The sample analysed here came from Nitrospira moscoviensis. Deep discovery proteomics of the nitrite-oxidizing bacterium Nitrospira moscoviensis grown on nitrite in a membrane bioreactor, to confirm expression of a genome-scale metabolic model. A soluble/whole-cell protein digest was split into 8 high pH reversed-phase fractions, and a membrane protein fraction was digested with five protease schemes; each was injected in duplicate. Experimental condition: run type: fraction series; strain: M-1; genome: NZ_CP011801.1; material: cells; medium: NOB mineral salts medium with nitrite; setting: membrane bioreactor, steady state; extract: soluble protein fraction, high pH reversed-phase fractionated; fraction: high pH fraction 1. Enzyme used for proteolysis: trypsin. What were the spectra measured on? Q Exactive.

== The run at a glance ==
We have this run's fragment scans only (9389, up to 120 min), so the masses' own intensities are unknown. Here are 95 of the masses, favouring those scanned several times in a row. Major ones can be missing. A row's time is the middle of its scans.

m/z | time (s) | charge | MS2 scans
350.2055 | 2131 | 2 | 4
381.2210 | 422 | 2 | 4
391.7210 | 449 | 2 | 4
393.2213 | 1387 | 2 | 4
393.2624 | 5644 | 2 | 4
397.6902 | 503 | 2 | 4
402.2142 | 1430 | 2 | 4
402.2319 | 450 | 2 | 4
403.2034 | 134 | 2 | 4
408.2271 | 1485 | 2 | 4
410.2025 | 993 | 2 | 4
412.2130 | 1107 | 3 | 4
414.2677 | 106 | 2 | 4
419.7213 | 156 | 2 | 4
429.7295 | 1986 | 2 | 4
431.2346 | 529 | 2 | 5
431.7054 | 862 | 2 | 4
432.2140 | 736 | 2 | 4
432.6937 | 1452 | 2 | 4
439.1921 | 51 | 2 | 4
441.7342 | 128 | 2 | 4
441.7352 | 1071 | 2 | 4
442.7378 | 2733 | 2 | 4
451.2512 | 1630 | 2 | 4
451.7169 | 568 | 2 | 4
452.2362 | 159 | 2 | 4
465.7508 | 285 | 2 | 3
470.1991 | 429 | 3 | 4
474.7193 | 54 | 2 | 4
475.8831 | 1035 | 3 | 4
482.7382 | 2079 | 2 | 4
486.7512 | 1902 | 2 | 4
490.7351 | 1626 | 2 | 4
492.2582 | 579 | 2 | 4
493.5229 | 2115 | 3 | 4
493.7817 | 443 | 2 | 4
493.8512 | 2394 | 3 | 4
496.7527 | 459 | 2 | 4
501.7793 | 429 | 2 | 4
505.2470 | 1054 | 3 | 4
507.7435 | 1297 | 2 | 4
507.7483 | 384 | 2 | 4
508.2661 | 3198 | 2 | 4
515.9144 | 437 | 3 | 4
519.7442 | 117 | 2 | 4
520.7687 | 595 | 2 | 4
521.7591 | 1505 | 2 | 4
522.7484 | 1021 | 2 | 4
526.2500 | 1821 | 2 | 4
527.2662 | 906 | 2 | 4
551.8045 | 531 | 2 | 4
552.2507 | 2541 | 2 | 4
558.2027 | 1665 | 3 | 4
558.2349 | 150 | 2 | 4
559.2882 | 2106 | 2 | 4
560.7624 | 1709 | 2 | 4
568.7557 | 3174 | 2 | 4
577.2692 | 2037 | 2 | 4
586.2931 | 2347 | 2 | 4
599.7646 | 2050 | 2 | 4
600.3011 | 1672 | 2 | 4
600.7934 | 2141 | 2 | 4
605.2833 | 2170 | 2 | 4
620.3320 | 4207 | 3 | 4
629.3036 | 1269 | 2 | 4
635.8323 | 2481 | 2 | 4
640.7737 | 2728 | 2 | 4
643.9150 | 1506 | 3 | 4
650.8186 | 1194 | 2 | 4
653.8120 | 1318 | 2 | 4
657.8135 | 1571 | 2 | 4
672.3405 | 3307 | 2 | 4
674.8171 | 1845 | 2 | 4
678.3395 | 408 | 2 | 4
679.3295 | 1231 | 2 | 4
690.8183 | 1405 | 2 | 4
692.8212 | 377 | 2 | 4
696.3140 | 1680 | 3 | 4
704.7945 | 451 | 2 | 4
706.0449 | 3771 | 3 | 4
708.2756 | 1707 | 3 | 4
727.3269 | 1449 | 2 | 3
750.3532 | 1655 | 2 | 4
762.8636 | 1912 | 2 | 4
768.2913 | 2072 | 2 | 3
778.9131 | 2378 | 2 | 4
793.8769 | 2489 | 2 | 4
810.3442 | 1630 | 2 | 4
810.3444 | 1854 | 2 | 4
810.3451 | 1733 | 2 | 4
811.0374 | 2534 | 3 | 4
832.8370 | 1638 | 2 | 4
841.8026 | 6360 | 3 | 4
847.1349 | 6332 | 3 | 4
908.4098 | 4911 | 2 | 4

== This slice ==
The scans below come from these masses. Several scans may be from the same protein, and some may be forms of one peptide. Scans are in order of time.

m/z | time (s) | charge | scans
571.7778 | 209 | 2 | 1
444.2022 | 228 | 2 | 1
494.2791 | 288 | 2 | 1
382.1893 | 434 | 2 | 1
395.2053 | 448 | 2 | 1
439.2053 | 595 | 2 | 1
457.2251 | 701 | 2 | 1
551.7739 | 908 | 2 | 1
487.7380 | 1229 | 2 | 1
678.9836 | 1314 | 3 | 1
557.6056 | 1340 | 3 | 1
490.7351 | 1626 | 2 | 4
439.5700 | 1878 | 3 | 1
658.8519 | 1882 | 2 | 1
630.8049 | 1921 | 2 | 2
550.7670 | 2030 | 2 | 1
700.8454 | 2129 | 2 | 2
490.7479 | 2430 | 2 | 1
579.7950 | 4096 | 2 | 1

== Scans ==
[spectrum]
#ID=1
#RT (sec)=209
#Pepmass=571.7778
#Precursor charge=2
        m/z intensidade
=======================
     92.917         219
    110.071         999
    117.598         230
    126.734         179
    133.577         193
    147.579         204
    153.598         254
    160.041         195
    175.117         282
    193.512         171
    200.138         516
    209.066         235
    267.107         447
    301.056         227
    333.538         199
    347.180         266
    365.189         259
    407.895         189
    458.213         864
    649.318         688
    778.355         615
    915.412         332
Candidate: NIHETGTAGSR
Posterior probability: 0.90
Source protein: Aspartyl/glutamyl-tRNA(Asn/Gln) amidotransferase subunit B (gatB, A0A0K2GFU3)
Matched peaks:
- immonium H, 110.071
- y1, 175.117
- a2, 200.138
- int. HE, 267.107
- b3-H2O, 347.180
- b3, 365.189
- y9++, 458.213
- y7, 649.318
- y8, 778.355
- y9, 915.412

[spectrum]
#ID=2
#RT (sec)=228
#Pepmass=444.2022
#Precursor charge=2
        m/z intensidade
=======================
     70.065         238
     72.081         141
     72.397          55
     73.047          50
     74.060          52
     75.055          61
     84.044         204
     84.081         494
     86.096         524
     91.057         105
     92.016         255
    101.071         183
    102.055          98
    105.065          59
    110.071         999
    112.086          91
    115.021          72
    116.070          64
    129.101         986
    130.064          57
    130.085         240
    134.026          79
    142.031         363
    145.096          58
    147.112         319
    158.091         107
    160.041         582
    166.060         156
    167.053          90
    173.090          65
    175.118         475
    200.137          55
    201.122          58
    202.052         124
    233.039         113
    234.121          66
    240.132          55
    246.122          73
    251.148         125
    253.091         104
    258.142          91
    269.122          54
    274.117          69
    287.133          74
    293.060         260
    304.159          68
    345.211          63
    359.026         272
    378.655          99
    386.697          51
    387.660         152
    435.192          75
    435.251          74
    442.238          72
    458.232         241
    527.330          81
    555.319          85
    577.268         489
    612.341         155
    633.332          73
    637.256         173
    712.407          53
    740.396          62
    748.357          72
Candidate: IHSDMER
Posterior probability: 0.95
Source protein: Ribosome-binding ATPase YchF (ychF, A0A0K2G823)
Matched peaks:
- immonium E-H2O, 84.044
- immonium L/I, 86.096
- immonium E, 102.055
- immonium H, 110.071
- immonium R-NH3, 112.086
- y1-NH3, 158.091
- y1, 175.118
- b2, 251.148
- y2-NH3, 287.133
- y2, 304.159
- y6-H2O++, 378.655
- y6++, 387.660
- parent-H2O++, 435.192
- y5, 637.256

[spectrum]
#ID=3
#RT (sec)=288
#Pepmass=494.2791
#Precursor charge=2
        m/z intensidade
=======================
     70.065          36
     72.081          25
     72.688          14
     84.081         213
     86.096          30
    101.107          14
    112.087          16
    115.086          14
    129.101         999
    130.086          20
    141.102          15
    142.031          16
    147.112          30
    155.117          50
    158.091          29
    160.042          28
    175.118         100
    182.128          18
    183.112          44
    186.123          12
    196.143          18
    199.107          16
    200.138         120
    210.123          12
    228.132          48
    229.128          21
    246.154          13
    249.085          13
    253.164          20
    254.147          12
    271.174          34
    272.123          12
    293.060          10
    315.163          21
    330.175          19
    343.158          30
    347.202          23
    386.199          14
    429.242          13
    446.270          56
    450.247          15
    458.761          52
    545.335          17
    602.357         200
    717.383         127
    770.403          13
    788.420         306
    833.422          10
Candidate: AKADGVVTAR
Posterior probability: 0.99
Source protein: Uncharacterized protein (NITMOv2_1027, A0A0K2G931)
Matched peaks:
- immonium V, 72.081
- immonium K-NH3, 84.081
- immonium K, 101.107
- immonium R-NH3, 112.087
- y1-NH3, 158.091
- y1, 175.118
- b2-H2O, 182.128
- b2-NH3, 183.112
- b2, 200.138
- y2-NH3, 229.128
- y2, 246.154
- b3-H2O, 253.164
- b3-NH3, 254.147
- b3, 271.174
- int. DGV, 272.123
- int. KAD, 315.163
- y3-NH3, 330.175
- int. ADGV, 343.158
- y3, 347.202
- b4, 386.199
- y4-NH3, 429.242
- y4, 446.270
- y9-NH3++, 450.247
- y9++, 458.761
- y5, 545.335
- y6, 602.357
- y7, 717.383
- y8-H2O, 770.403
- y8, 788.420

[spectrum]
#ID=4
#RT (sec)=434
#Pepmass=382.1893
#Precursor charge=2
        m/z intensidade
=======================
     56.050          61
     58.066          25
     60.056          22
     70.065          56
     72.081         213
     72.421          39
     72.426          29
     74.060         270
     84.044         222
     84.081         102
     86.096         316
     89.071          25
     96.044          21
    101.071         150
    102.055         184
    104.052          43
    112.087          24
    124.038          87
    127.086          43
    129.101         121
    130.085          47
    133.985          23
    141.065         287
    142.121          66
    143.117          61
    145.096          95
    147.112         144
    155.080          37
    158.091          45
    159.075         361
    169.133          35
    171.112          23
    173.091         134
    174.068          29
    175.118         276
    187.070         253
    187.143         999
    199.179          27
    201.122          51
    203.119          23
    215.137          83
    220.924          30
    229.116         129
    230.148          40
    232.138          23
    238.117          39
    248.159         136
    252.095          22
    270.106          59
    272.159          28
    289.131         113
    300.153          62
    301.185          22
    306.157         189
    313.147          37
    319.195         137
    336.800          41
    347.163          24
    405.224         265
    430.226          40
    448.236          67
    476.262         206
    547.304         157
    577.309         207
Candidate: GETAVMR
Posterior probability: 0.99
Source protein: Aspartyl/glutamyl-tRNA(Asn/Gln) amidotransferase subunit B (gatB, A0A0K2GFU3)
Matched peaks:
- immonium V, 72.081
- immonium T, 74.060
- immonium E-H2O, 84.044
- immonium E, 102.055
- immonium M, 104.052
- immonium R-NH3, 112.087
- y1-NH3, 158.091
- a2, 159.075
- y1, 175.118
- b2, 187.070
- b3-H2O, 270.106
- int. TAV, 272.159
- y2-NH3, 289.131
- y2, 306.157
- y3, 405.224
- y4, 476.262
- y5, 577.309

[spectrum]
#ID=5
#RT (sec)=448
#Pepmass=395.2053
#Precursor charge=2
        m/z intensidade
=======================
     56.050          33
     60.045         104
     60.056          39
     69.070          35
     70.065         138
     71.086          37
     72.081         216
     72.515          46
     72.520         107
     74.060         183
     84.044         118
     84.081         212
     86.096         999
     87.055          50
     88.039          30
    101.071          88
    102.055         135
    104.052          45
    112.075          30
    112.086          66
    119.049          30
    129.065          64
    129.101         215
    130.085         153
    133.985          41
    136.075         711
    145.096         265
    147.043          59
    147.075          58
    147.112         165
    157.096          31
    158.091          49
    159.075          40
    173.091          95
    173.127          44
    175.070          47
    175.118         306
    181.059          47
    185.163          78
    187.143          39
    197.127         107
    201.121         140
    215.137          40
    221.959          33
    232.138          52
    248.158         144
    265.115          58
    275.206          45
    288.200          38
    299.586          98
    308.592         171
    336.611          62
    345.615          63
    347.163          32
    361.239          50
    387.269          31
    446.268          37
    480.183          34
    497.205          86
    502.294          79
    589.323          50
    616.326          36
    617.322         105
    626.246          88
Candidate: TADEVVR
Posterior probability: 0.85
Source protein: Methyltransferase type 11 domain-containing protein (NITMOv2_3521, A0A0K2GG41)
Matched peaks:
- immonium V, 72.081
- a1, 74.060
- immonium E-H2O, 84.044
- immonium D, 88.039
- immonium E, 102.055
- immonium R-NH3, 112.086
- a2, 145.096
- y1-NH3, 158.091
- b2, 173.091
- y1, 175.118
- y4, 502.294
- y5, 617.322

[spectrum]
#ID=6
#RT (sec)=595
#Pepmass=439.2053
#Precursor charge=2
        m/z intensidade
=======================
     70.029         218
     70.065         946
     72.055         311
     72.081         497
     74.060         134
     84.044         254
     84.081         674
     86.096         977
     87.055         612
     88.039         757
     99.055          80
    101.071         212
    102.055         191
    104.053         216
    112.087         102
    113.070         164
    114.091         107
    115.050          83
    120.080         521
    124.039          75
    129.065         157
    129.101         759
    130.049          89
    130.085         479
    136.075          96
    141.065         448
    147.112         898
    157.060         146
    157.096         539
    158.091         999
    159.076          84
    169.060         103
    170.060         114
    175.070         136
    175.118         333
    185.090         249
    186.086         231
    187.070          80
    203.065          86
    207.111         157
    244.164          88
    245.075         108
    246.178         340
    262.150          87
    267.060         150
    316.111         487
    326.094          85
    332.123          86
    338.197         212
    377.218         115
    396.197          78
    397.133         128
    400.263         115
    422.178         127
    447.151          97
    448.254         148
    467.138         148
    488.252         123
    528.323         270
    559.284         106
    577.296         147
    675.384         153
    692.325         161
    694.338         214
Candidate: NADEAMVK
Posterior probability: 0.99
Source protein: Ribosome-binding ATPase YchF (ychF, A0A0K2G823)
Matched peaks:
- immonium V, 72.081
- immonium E-H2O, 84.044
- immonium K-NH3, 84.081
- a1, 87.055
- immonium D, 88.039
- immonium E, 102.055
- immonium M, 104.053
- y1-H2O, 129.101
- y1-NH3, 130.085
- y1, 147.112
- a2, 158.091
- b2-NH3, 169.060
- b2, 186.086
- y2, 246.178
- int. ADE, 316.111
- int. EAM, 332.123
- y3, 377.218
- int. DEAM, 447.151
- y4, 448.254
- y5-H2O, 559.284
- y5, 577.296
- y6, 692.325

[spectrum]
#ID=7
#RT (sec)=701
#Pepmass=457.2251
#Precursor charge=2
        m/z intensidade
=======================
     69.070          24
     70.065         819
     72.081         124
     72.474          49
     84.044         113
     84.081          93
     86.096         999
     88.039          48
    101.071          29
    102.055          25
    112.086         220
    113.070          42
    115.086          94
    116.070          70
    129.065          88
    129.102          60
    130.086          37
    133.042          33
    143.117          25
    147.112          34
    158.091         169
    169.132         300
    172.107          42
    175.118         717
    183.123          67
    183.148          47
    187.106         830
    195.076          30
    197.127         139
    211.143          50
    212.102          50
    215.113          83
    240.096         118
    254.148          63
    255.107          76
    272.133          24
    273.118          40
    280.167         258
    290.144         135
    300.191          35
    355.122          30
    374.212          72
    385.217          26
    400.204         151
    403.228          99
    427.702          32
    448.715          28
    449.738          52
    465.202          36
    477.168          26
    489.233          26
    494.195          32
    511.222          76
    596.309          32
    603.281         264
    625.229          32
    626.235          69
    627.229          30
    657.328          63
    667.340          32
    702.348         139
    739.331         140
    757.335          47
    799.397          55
Candidate: [Gln->pyro-Glu]-QQDRIDR
Posterior probability: 0.98
Source protein: Uncharacterized protein (NITMOv2_1027, A0A0K2G931)
Matched peaks:
- a1, 84.044
- immonium L/I, 86.096
- immonium D, 88.039
- immonium Q, 101.071
- immonium R-NH3, 112.086
- y1-NH3, 158.091
- y1, 175.118
- a2, 212.102
- b2, 240.096
- y2-H2O, 272.133
- y2-NH3, 273.118
- y4++, 280.167
- y2, 290.144
- b3, 355.122
- y3-H2O, 385.217
- y3, 403.228
- parent-NH3++, 448.715
- b4-NH3, 494.195
- b4, 511.222
- y5-NH3, 657.328
- b6, 739.331

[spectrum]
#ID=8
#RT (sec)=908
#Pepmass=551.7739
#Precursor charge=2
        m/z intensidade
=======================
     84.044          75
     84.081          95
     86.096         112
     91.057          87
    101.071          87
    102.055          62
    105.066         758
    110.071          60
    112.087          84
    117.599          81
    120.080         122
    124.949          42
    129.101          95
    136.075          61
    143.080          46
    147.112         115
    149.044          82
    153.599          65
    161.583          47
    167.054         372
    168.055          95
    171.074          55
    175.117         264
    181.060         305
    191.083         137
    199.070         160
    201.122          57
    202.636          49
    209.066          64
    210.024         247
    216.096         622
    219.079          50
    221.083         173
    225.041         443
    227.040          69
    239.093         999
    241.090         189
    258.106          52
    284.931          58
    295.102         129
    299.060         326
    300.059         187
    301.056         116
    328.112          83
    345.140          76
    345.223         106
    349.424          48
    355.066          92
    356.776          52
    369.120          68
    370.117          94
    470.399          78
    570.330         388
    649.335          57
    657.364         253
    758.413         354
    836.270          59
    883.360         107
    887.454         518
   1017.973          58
Candidate: SQETSPQGLR
Posterior probability: 0.99
Source protein: histidine kinase (NITMOv2_2232, A0A0K2GCH3)
Matched peaks:
- immonium E-H2O, 84.044
- immonium L/I, 86.096
- immonium Q, 101.071
- immonium E, 102.055
- immonium R-NH3, 112.087
- y1, 175.117
- b2-NH3, 199.070
- b2, 216.096
- b3-NH3, 328.112
- b3, 345.140
- y3, 345.223
- y5, 570.330
- y6, 657.364
- y7, 758.413
- y8, 887.454

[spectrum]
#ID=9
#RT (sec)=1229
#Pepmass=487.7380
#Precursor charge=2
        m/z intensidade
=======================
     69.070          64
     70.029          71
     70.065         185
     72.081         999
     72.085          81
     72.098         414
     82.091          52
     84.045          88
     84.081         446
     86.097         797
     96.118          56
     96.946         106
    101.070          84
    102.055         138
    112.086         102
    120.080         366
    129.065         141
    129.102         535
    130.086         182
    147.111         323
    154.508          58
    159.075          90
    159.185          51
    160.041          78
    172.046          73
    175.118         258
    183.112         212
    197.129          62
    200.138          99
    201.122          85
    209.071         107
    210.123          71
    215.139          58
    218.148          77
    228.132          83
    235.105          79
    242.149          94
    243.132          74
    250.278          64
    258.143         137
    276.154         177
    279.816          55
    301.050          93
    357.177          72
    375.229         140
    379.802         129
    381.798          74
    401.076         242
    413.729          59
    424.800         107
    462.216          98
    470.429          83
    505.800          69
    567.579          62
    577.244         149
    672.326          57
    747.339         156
Candidate: unidentified

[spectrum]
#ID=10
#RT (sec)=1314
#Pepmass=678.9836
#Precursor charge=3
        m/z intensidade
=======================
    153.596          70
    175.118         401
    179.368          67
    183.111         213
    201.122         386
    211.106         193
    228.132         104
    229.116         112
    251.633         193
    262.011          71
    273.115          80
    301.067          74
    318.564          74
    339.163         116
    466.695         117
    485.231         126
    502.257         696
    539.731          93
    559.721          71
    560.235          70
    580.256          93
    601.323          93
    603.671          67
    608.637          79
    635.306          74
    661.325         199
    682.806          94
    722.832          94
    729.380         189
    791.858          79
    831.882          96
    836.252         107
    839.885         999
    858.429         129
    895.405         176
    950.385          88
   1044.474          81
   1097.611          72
Candidate: EVQPHRDEGEEGAVPTER
Posterior probability: 0.90
Source protein: TonB-dependent receptor (NITMOv2_1614, A0A0K2GAR6)
Matched peaks:
- y1, 175.118
- a2, 201.122
- b2-H2O, 211.106
- int. VQ, 228.132
- b2, 229.116
- y4++, 251.633
- b3-H2O, 339.163
- y4-NH3, 485.231
- y4, 502.257
- b10-H2O++, 580.256
- y5, 601.323
- y13++, 722.832
- y7, 729.380
- y15++, 839.885
- y8, 858.429
- y16-NH3++, 895.405

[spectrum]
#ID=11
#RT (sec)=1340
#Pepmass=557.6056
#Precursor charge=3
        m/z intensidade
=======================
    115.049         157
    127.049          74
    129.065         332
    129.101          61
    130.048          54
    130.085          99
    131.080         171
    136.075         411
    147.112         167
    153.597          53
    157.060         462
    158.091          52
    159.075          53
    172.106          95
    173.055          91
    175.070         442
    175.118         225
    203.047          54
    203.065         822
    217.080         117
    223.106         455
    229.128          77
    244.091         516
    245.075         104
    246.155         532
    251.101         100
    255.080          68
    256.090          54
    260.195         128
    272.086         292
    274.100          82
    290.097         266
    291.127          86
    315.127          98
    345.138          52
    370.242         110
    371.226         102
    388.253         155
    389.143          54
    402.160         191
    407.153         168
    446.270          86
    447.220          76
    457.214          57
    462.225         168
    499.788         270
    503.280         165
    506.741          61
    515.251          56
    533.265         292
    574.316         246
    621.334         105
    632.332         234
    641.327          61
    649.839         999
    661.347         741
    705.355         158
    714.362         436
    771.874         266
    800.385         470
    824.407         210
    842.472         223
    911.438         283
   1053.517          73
Candidate: AGDEGQDRPIVASEAR
Posterior probability: 0.99
Source protein: DNA2/NAM7 helicase helicase domain-containing protein (NITMOv2_0128, A0A0K2G6J9)
Matched peaks:
- b2, 129.065
- int. AS-CO, 131.080
- y1-NH3, 158.091
- int. AS, 159.075
- int. GD, 173.055
- y1, 175.118
- int. SE, 217.080
- y4-NH3++, 223.106
- y2-NH3, 229.128
- b3, 244.091
- int. DE, 245.075
- y2, 246.155
- int. EGQ, 315.127
- int. IVAS, 371.226
- int. GQDR, 457.214
- y4, 462.225
- y9++, 499.788
- y5-H2O, 515.251
- y5, 533.265
- y11++, 621.334
- y6, 632.332
- y12-NH3++, 641.327
- y12++, 649.839
- y13-H2O++, 705.355
- y13++, 714.362
- y14++, 771.874
- y15++, 800.385
- y8, 842.472
Likely interfering peptide: SDSYSADQIK, charge 2, m/z 557.25; its peaks: y1 147.112, b2 203.065, y2 260.195, b3 290.097, y3 388.253, y4 503.280, y5 574.316, y6 661.347, y7 824.407, y8 911.438

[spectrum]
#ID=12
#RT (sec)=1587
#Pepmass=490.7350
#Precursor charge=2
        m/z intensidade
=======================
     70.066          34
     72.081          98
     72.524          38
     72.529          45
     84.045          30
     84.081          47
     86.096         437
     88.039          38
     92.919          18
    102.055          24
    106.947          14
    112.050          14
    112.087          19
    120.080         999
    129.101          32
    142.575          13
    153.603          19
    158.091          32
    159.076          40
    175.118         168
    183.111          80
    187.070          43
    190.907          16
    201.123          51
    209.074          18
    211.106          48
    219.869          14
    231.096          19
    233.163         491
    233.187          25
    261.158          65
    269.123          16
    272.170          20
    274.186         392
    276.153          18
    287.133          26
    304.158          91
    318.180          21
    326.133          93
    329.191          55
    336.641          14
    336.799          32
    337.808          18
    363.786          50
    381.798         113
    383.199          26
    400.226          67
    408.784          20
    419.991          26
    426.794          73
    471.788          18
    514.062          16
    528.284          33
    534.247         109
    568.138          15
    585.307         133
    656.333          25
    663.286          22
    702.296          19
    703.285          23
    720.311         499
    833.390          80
Candidate: FLGETEER
Posterior probability: 0.99
Source protein: RNA 2',3'-cyclic phosphodiesterase (NITMOv2_2524, A0A0K2GEC6)
Matched peaks:
- immonium E-H2O, 84.045
- immonium L/I, 86.096
- immonium E, 102.055
- immonium R-NH3, 112.087
- immonium F, 120.080
- y1-NH3, 158.091
- int. GE-CO, 159.076
- y1, 175.118
- int. GE, 187.070
- int. ET, 231.096
- a2, 233.163
- b2, 261.158
- y2-NH3, 287.133
- y2, 304.158
- b3, 318.180
- y4, 534.247
- y5, 663.286
- y6-H2O, 702.296
- y6-NH3, 703.285
- y6, 720.311
- y7, 833.390

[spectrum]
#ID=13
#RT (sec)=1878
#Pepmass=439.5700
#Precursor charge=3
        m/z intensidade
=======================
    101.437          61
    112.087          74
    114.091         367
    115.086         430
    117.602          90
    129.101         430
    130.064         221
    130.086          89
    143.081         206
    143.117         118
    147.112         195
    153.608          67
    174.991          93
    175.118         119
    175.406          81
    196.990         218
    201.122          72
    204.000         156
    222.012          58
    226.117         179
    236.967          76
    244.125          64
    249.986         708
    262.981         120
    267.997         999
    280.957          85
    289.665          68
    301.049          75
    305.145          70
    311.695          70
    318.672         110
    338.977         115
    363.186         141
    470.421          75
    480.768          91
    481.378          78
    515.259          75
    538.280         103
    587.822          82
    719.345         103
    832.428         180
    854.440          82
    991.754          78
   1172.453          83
Candidate: AAVDKLEQVTDK
Posterior probability: 0.99
Source protein: Putative ABC transporter, periplasmic substrate-binding protein, MCE domain-containing (NITMOv2_1751, A0A0K2GB24)
Matched peaks:
- a2, 115.086
- y1-H2O, 129.101
- y1-NH3, 130.086
- b2, 143.081
- y1, 147.112
- y2-H2O, 244.125
- y3, 363.186
- y8++, 480.768
- y9++, 538.280
- y10++, 587.822
- y6, 719.345
- y7, 832.428

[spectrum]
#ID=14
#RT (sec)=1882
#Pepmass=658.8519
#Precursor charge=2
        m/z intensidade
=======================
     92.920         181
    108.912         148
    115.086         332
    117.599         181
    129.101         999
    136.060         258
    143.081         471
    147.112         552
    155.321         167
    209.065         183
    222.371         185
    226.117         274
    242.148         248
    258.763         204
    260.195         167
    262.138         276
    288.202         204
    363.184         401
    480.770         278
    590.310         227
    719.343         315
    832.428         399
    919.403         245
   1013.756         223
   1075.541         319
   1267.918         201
Same neutral mass as scan 13, in a different charge state and at about the same time. Shared peaks include that scan's b2, y1, y3, y6, y7 and y8++.
Candidate: AAVDKLEQVTDK
Posterior probability: 0.99
Source protein: Putative ABC transporter, periplasmic substrate-binding protein, MCE domain-containing (NITMOv2_1751, A0A0K2GB24)
Matched peaks:
- a2, 115.086
- y1-H2O, 129.101
- b2, 143.081
- y1, 147.112
- b3, 242.148
- y2, 262.138
- y3, 363.184
- y8++, 480.770
- y5, 590.310
- y6, 719.343
- y7, 832.428
- y9, 1075.541

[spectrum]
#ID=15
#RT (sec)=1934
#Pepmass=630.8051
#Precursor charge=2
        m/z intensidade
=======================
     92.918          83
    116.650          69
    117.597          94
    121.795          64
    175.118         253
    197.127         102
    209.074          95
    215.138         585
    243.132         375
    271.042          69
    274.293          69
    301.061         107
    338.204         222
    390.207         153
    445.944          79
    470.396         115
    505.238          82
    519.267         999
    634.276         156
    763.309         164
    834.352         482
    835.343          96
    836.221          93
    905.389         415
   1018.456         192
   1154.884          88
Candidate: ELLAAEEDTNR
Posterior probability: 0.99
Source protein: DNA2/NAM7 helicase helicase domain-containing protein (NITMOv2_0128, A0A0K2G6J9)
Matched peaks:
- y1, 175.118
- a2, 215.138
- b2, 243.132
- b3-H2O, 338.204
- y3, 390.207
- y4, 505.238
- y5, 634.276
- y6, 763.309
- y7, 834.352
- y8, 905.389

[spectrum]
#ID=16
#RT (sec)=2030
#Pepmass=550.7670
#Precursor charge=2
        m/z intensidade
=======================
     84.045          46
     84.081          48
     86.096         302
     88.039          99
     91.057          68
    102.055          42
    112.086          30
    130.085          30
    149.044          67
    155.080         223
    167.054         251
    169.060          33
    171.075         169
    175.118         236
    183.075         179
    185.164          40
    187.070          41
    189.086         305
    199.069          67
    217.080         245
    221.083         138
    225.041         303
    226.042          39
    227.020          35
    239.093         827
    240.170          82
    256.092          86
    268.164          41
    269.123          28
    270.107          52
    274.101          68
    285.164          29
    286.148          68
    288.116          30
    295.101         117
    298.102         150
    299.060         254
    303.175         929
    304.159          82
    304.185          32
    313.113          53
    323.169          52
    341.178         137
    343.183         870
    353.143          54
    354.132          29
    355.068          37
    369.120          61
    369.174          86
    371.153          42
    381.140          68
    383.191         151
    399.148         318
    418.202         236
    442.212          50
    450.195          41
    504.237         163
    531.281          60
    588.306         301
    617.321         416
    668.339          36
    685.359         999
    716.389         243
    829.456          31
Candidate: QADTPGIDQR
Posterior probability: 0.99
Source protein: Uncharacterized protein (NITMOv2_1027, A0A0K2G931)
Matched peaks:
- immonium Q-NH3, 84.045
- immonium L/I, 86.096
- immonium D, 88.039
- immonium R-NH3, 112.086
- int. PG, 155.080
- y1, 175.118
- b2-NH3, 183.075
- int. AD, 187.070
- int. DT-CO, 189.086
- int. DT-H2O, 199.069
- int. DT, 217.080
- int. PGI, 268.164
- int. ADT-H2O, 270.107
- y2-H2O, 285.164
- y2-NH3, 286.148
- int. ADT, 288.116
- b3-NH3, 298.102
- y2, 303.175
- y6++, 343.183
- int. DTPG, 371.153
- int. PGID, 383.191
- b4-NH3, 399.148
- y3, 418.202
- y8-H2O++, 442.212
- y4, 531.281
- y5, 588.306
- y6, 685.359

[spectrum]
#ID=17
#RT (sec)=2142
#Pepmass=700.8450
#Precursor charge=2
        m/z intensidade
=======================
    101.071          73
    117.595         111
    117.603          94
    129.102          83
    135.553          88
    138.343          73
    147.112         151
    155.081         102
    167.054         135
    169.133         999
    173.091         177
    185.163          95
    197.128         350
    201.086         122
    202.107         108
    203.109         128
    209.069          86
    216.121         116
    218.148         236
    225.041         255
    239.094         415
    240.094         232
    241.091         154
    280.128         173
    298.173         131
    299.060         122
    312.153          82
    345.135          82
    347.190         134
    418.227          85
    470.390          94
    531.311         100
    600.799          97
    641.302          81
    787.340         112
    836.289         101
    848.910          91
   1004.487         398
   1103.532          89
Candidate: EAPVTDQELAEAK
Posterior probability: 0.99
Source protein: Putative Zn-dependent peptidase, M16 family (NITMOv2_4177, A0A0K2GIW3)
Matched peaks:
- immonium Q, 101.071
- y1-H2O, 129.102
- y1, 147.112
- a2, 173.091
- b2, 201.086
- y2, 218.148
- b3-H2O, 280.128
- int. PVT, 298.173
- y3, 347.190
- y4, 418.227
- y5, 531.311
- y11++, 600.799
- y9, 1004.487

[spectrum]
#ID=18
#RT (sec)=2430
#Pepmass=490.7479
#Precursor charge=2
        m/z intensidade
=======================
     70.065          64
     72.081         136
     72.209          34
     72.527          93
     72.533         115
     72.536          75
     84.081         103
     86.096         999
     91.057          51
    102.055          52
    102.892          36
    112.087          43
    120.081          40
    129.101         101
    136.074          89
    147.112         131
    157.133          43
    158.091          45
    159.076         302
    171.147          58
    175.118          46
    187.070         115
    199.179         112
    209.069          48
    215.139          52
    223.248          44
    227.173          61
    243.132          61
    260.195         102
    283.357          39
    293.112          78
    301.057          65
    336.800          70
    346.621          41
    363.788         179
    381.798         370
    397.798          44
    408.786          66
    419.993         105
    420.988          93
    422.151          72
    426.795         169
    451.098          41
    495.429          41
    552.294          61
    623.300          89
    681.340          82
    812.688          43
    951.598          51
Candidate: DAIEYEIK
Posterior probability: 0.80
Source protein: Aspartyl/glutamyl-tRNA(Asn/Gln) amidotransferase subunit B (gatB, A0A0K2GFU3), if the peptide is right
Matched peaks:
- immonium K-NH3, 84.081
- immonium L/I, 86.096
- immonium E, 102.055
- y1-H2O, 129.101
- immonium Y, 136.074
- y1, 147.112
- a2, 159.076
- b2, 187.070
- y2, 260.195
- int. EYE, 422.151
- y4, 552.294
- y5, 681.340

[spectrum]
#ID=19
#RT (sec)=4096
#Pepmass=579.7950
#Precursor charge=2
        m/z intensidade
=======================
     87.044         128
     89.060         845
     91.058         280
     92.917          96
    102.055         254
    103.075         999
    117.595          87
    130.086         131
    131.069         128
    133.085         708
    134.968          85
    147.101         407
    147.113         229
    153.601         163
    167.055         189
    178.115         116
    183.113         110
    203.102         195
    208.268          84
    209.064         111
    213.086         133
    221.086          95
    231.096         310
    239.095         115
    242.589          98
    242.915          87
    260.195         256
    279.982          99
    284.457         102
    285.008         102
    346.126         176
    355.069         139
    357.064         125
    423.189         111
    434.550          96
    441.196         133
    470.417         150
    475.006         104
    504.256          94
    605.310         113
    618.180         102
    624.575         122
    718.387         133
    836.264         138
Candidate: [Gln->pyro-Glu]-QVTELTEDIK
Posterior probability: 0.90
Source protein: Hypoxanthine phosphoribosyltransferase (hpt, A0A0K2GBF0)
Matched peaks:
- immonium E, 102.055
- y1-NH3, 130.086
- y1, 147.113
- a2, 183.113
- y2, 260.195
- b4-H2O, 423.189
- b4, 441.196
- y4, 504.256
- y5, 605.310
- y6, 718.387

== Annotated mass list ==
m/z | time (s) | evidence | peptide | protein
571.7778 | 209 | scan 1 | NIHETGTAGSR | gatB
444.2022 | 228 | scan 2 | IHSDMER | ychF
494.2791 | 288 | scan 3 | AKADGVVTAR | Uncharacterized protein (A0A0K2G931)
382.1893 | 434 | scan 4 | GETAVMR | gatB
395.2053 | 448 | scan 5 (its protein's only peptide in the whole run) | TADEVVR | Methyltransferase type 11 domain-containing protein (A0A0K2GG41) (rests on one peptide)
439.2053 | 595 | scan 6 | NADEAMVK | ychF
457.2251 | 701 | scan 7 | [Gln->pyro-Glu]-QQDRIDR | Uncharacterized protein (A0A0K2G931)
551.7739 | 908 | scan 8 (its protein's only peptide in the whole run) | SQETSPQGLR | histidine kinase (A0A0K2GCH3) (rests on one peptide)
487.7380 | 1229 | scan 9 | no label | -
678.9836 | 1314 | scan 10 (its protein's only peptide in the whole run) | EVQPHRDEGEEGAVPTER | TonB-dependent receptor (A0A0K2GAR6) (rests on one peptide)
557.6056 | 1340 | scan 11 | AGDEGQDRPIVASEAR | DNA2/NAM7 helicase helicase domain-containing protein (A0A0K2G6J9)
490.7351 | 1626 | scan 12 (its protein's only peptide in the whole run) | FLGETEER | RNA 2',3'-cyclic phosphodiesterase (A0A0K2GEC6) (rests on one peptide)
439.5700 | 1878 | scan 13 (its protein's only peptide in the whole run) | AAVDKLEQVTDK | Putative ABC transporter, periplasmic substrate-binding protein, MCE domain-containing (A0A0K2GB24) (rests on one peptide)
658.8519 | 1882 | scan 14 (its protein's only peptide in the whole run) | AAVDKLEQVTDK | Putative ABC transporter, periplasmic substrate-binding protein, MCE domain-containing (A0A0K2GB24) (rests on one peptide)
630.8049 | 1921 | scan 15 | ELLAAEEDTNR | DNA2/NAM7 helicase helicase domain-containing protein (A0A0K2G6J9)
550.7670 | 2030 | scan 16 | QADTPGIDQR | Uncharacterized protein (A0A0K2G931)
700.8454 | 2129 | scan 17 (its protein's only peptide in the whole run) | EAPVTDQELAEAK | Putative Zn-dependent peptidase, M16 family (A0A0K2GIW3) (rests on one peptide)
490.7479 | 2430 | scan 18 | DAIEYEIK (uncertain) | gatB, if the peptide is right
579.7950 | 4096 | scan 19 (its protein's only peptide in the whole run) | [Gln->pyro-Glu]-QVTELTEDIK | hpt (rests on one peptide)

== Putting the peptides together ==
- Scans 1 and 4: 2 peptides of Aspartyl/glutamyl-tRNA(Asn/Gln) amidotransferase subunit B (gatB, A0A0K2GFU3). These scans cover residues 130-140 and 255-261 of its 476 residues. Scan 18 may belong here too.
- Scans 2 and 6: 2 peptides of Ribosome-binding ATPase YchF (ychF, A0A0K2G823). These scans cover residues 213-220 and 308-314 of its 363 residues.
- Scans 3, 7 and 16: 3 peptides of Uncharacterized protein (NITMOv2_1027, A0A0K2G931). These scans cover residues 21-30, 58-64 and 69-78 of its 107 residues.
- Scans 11 and 15: 2 peptides of DNA2/NAM7 helicase helicase domain-containing protein (NITMOv2_0128, A0A0K2G6J9). These scans cover residues 21-36 and 394-404 of its 485 residues.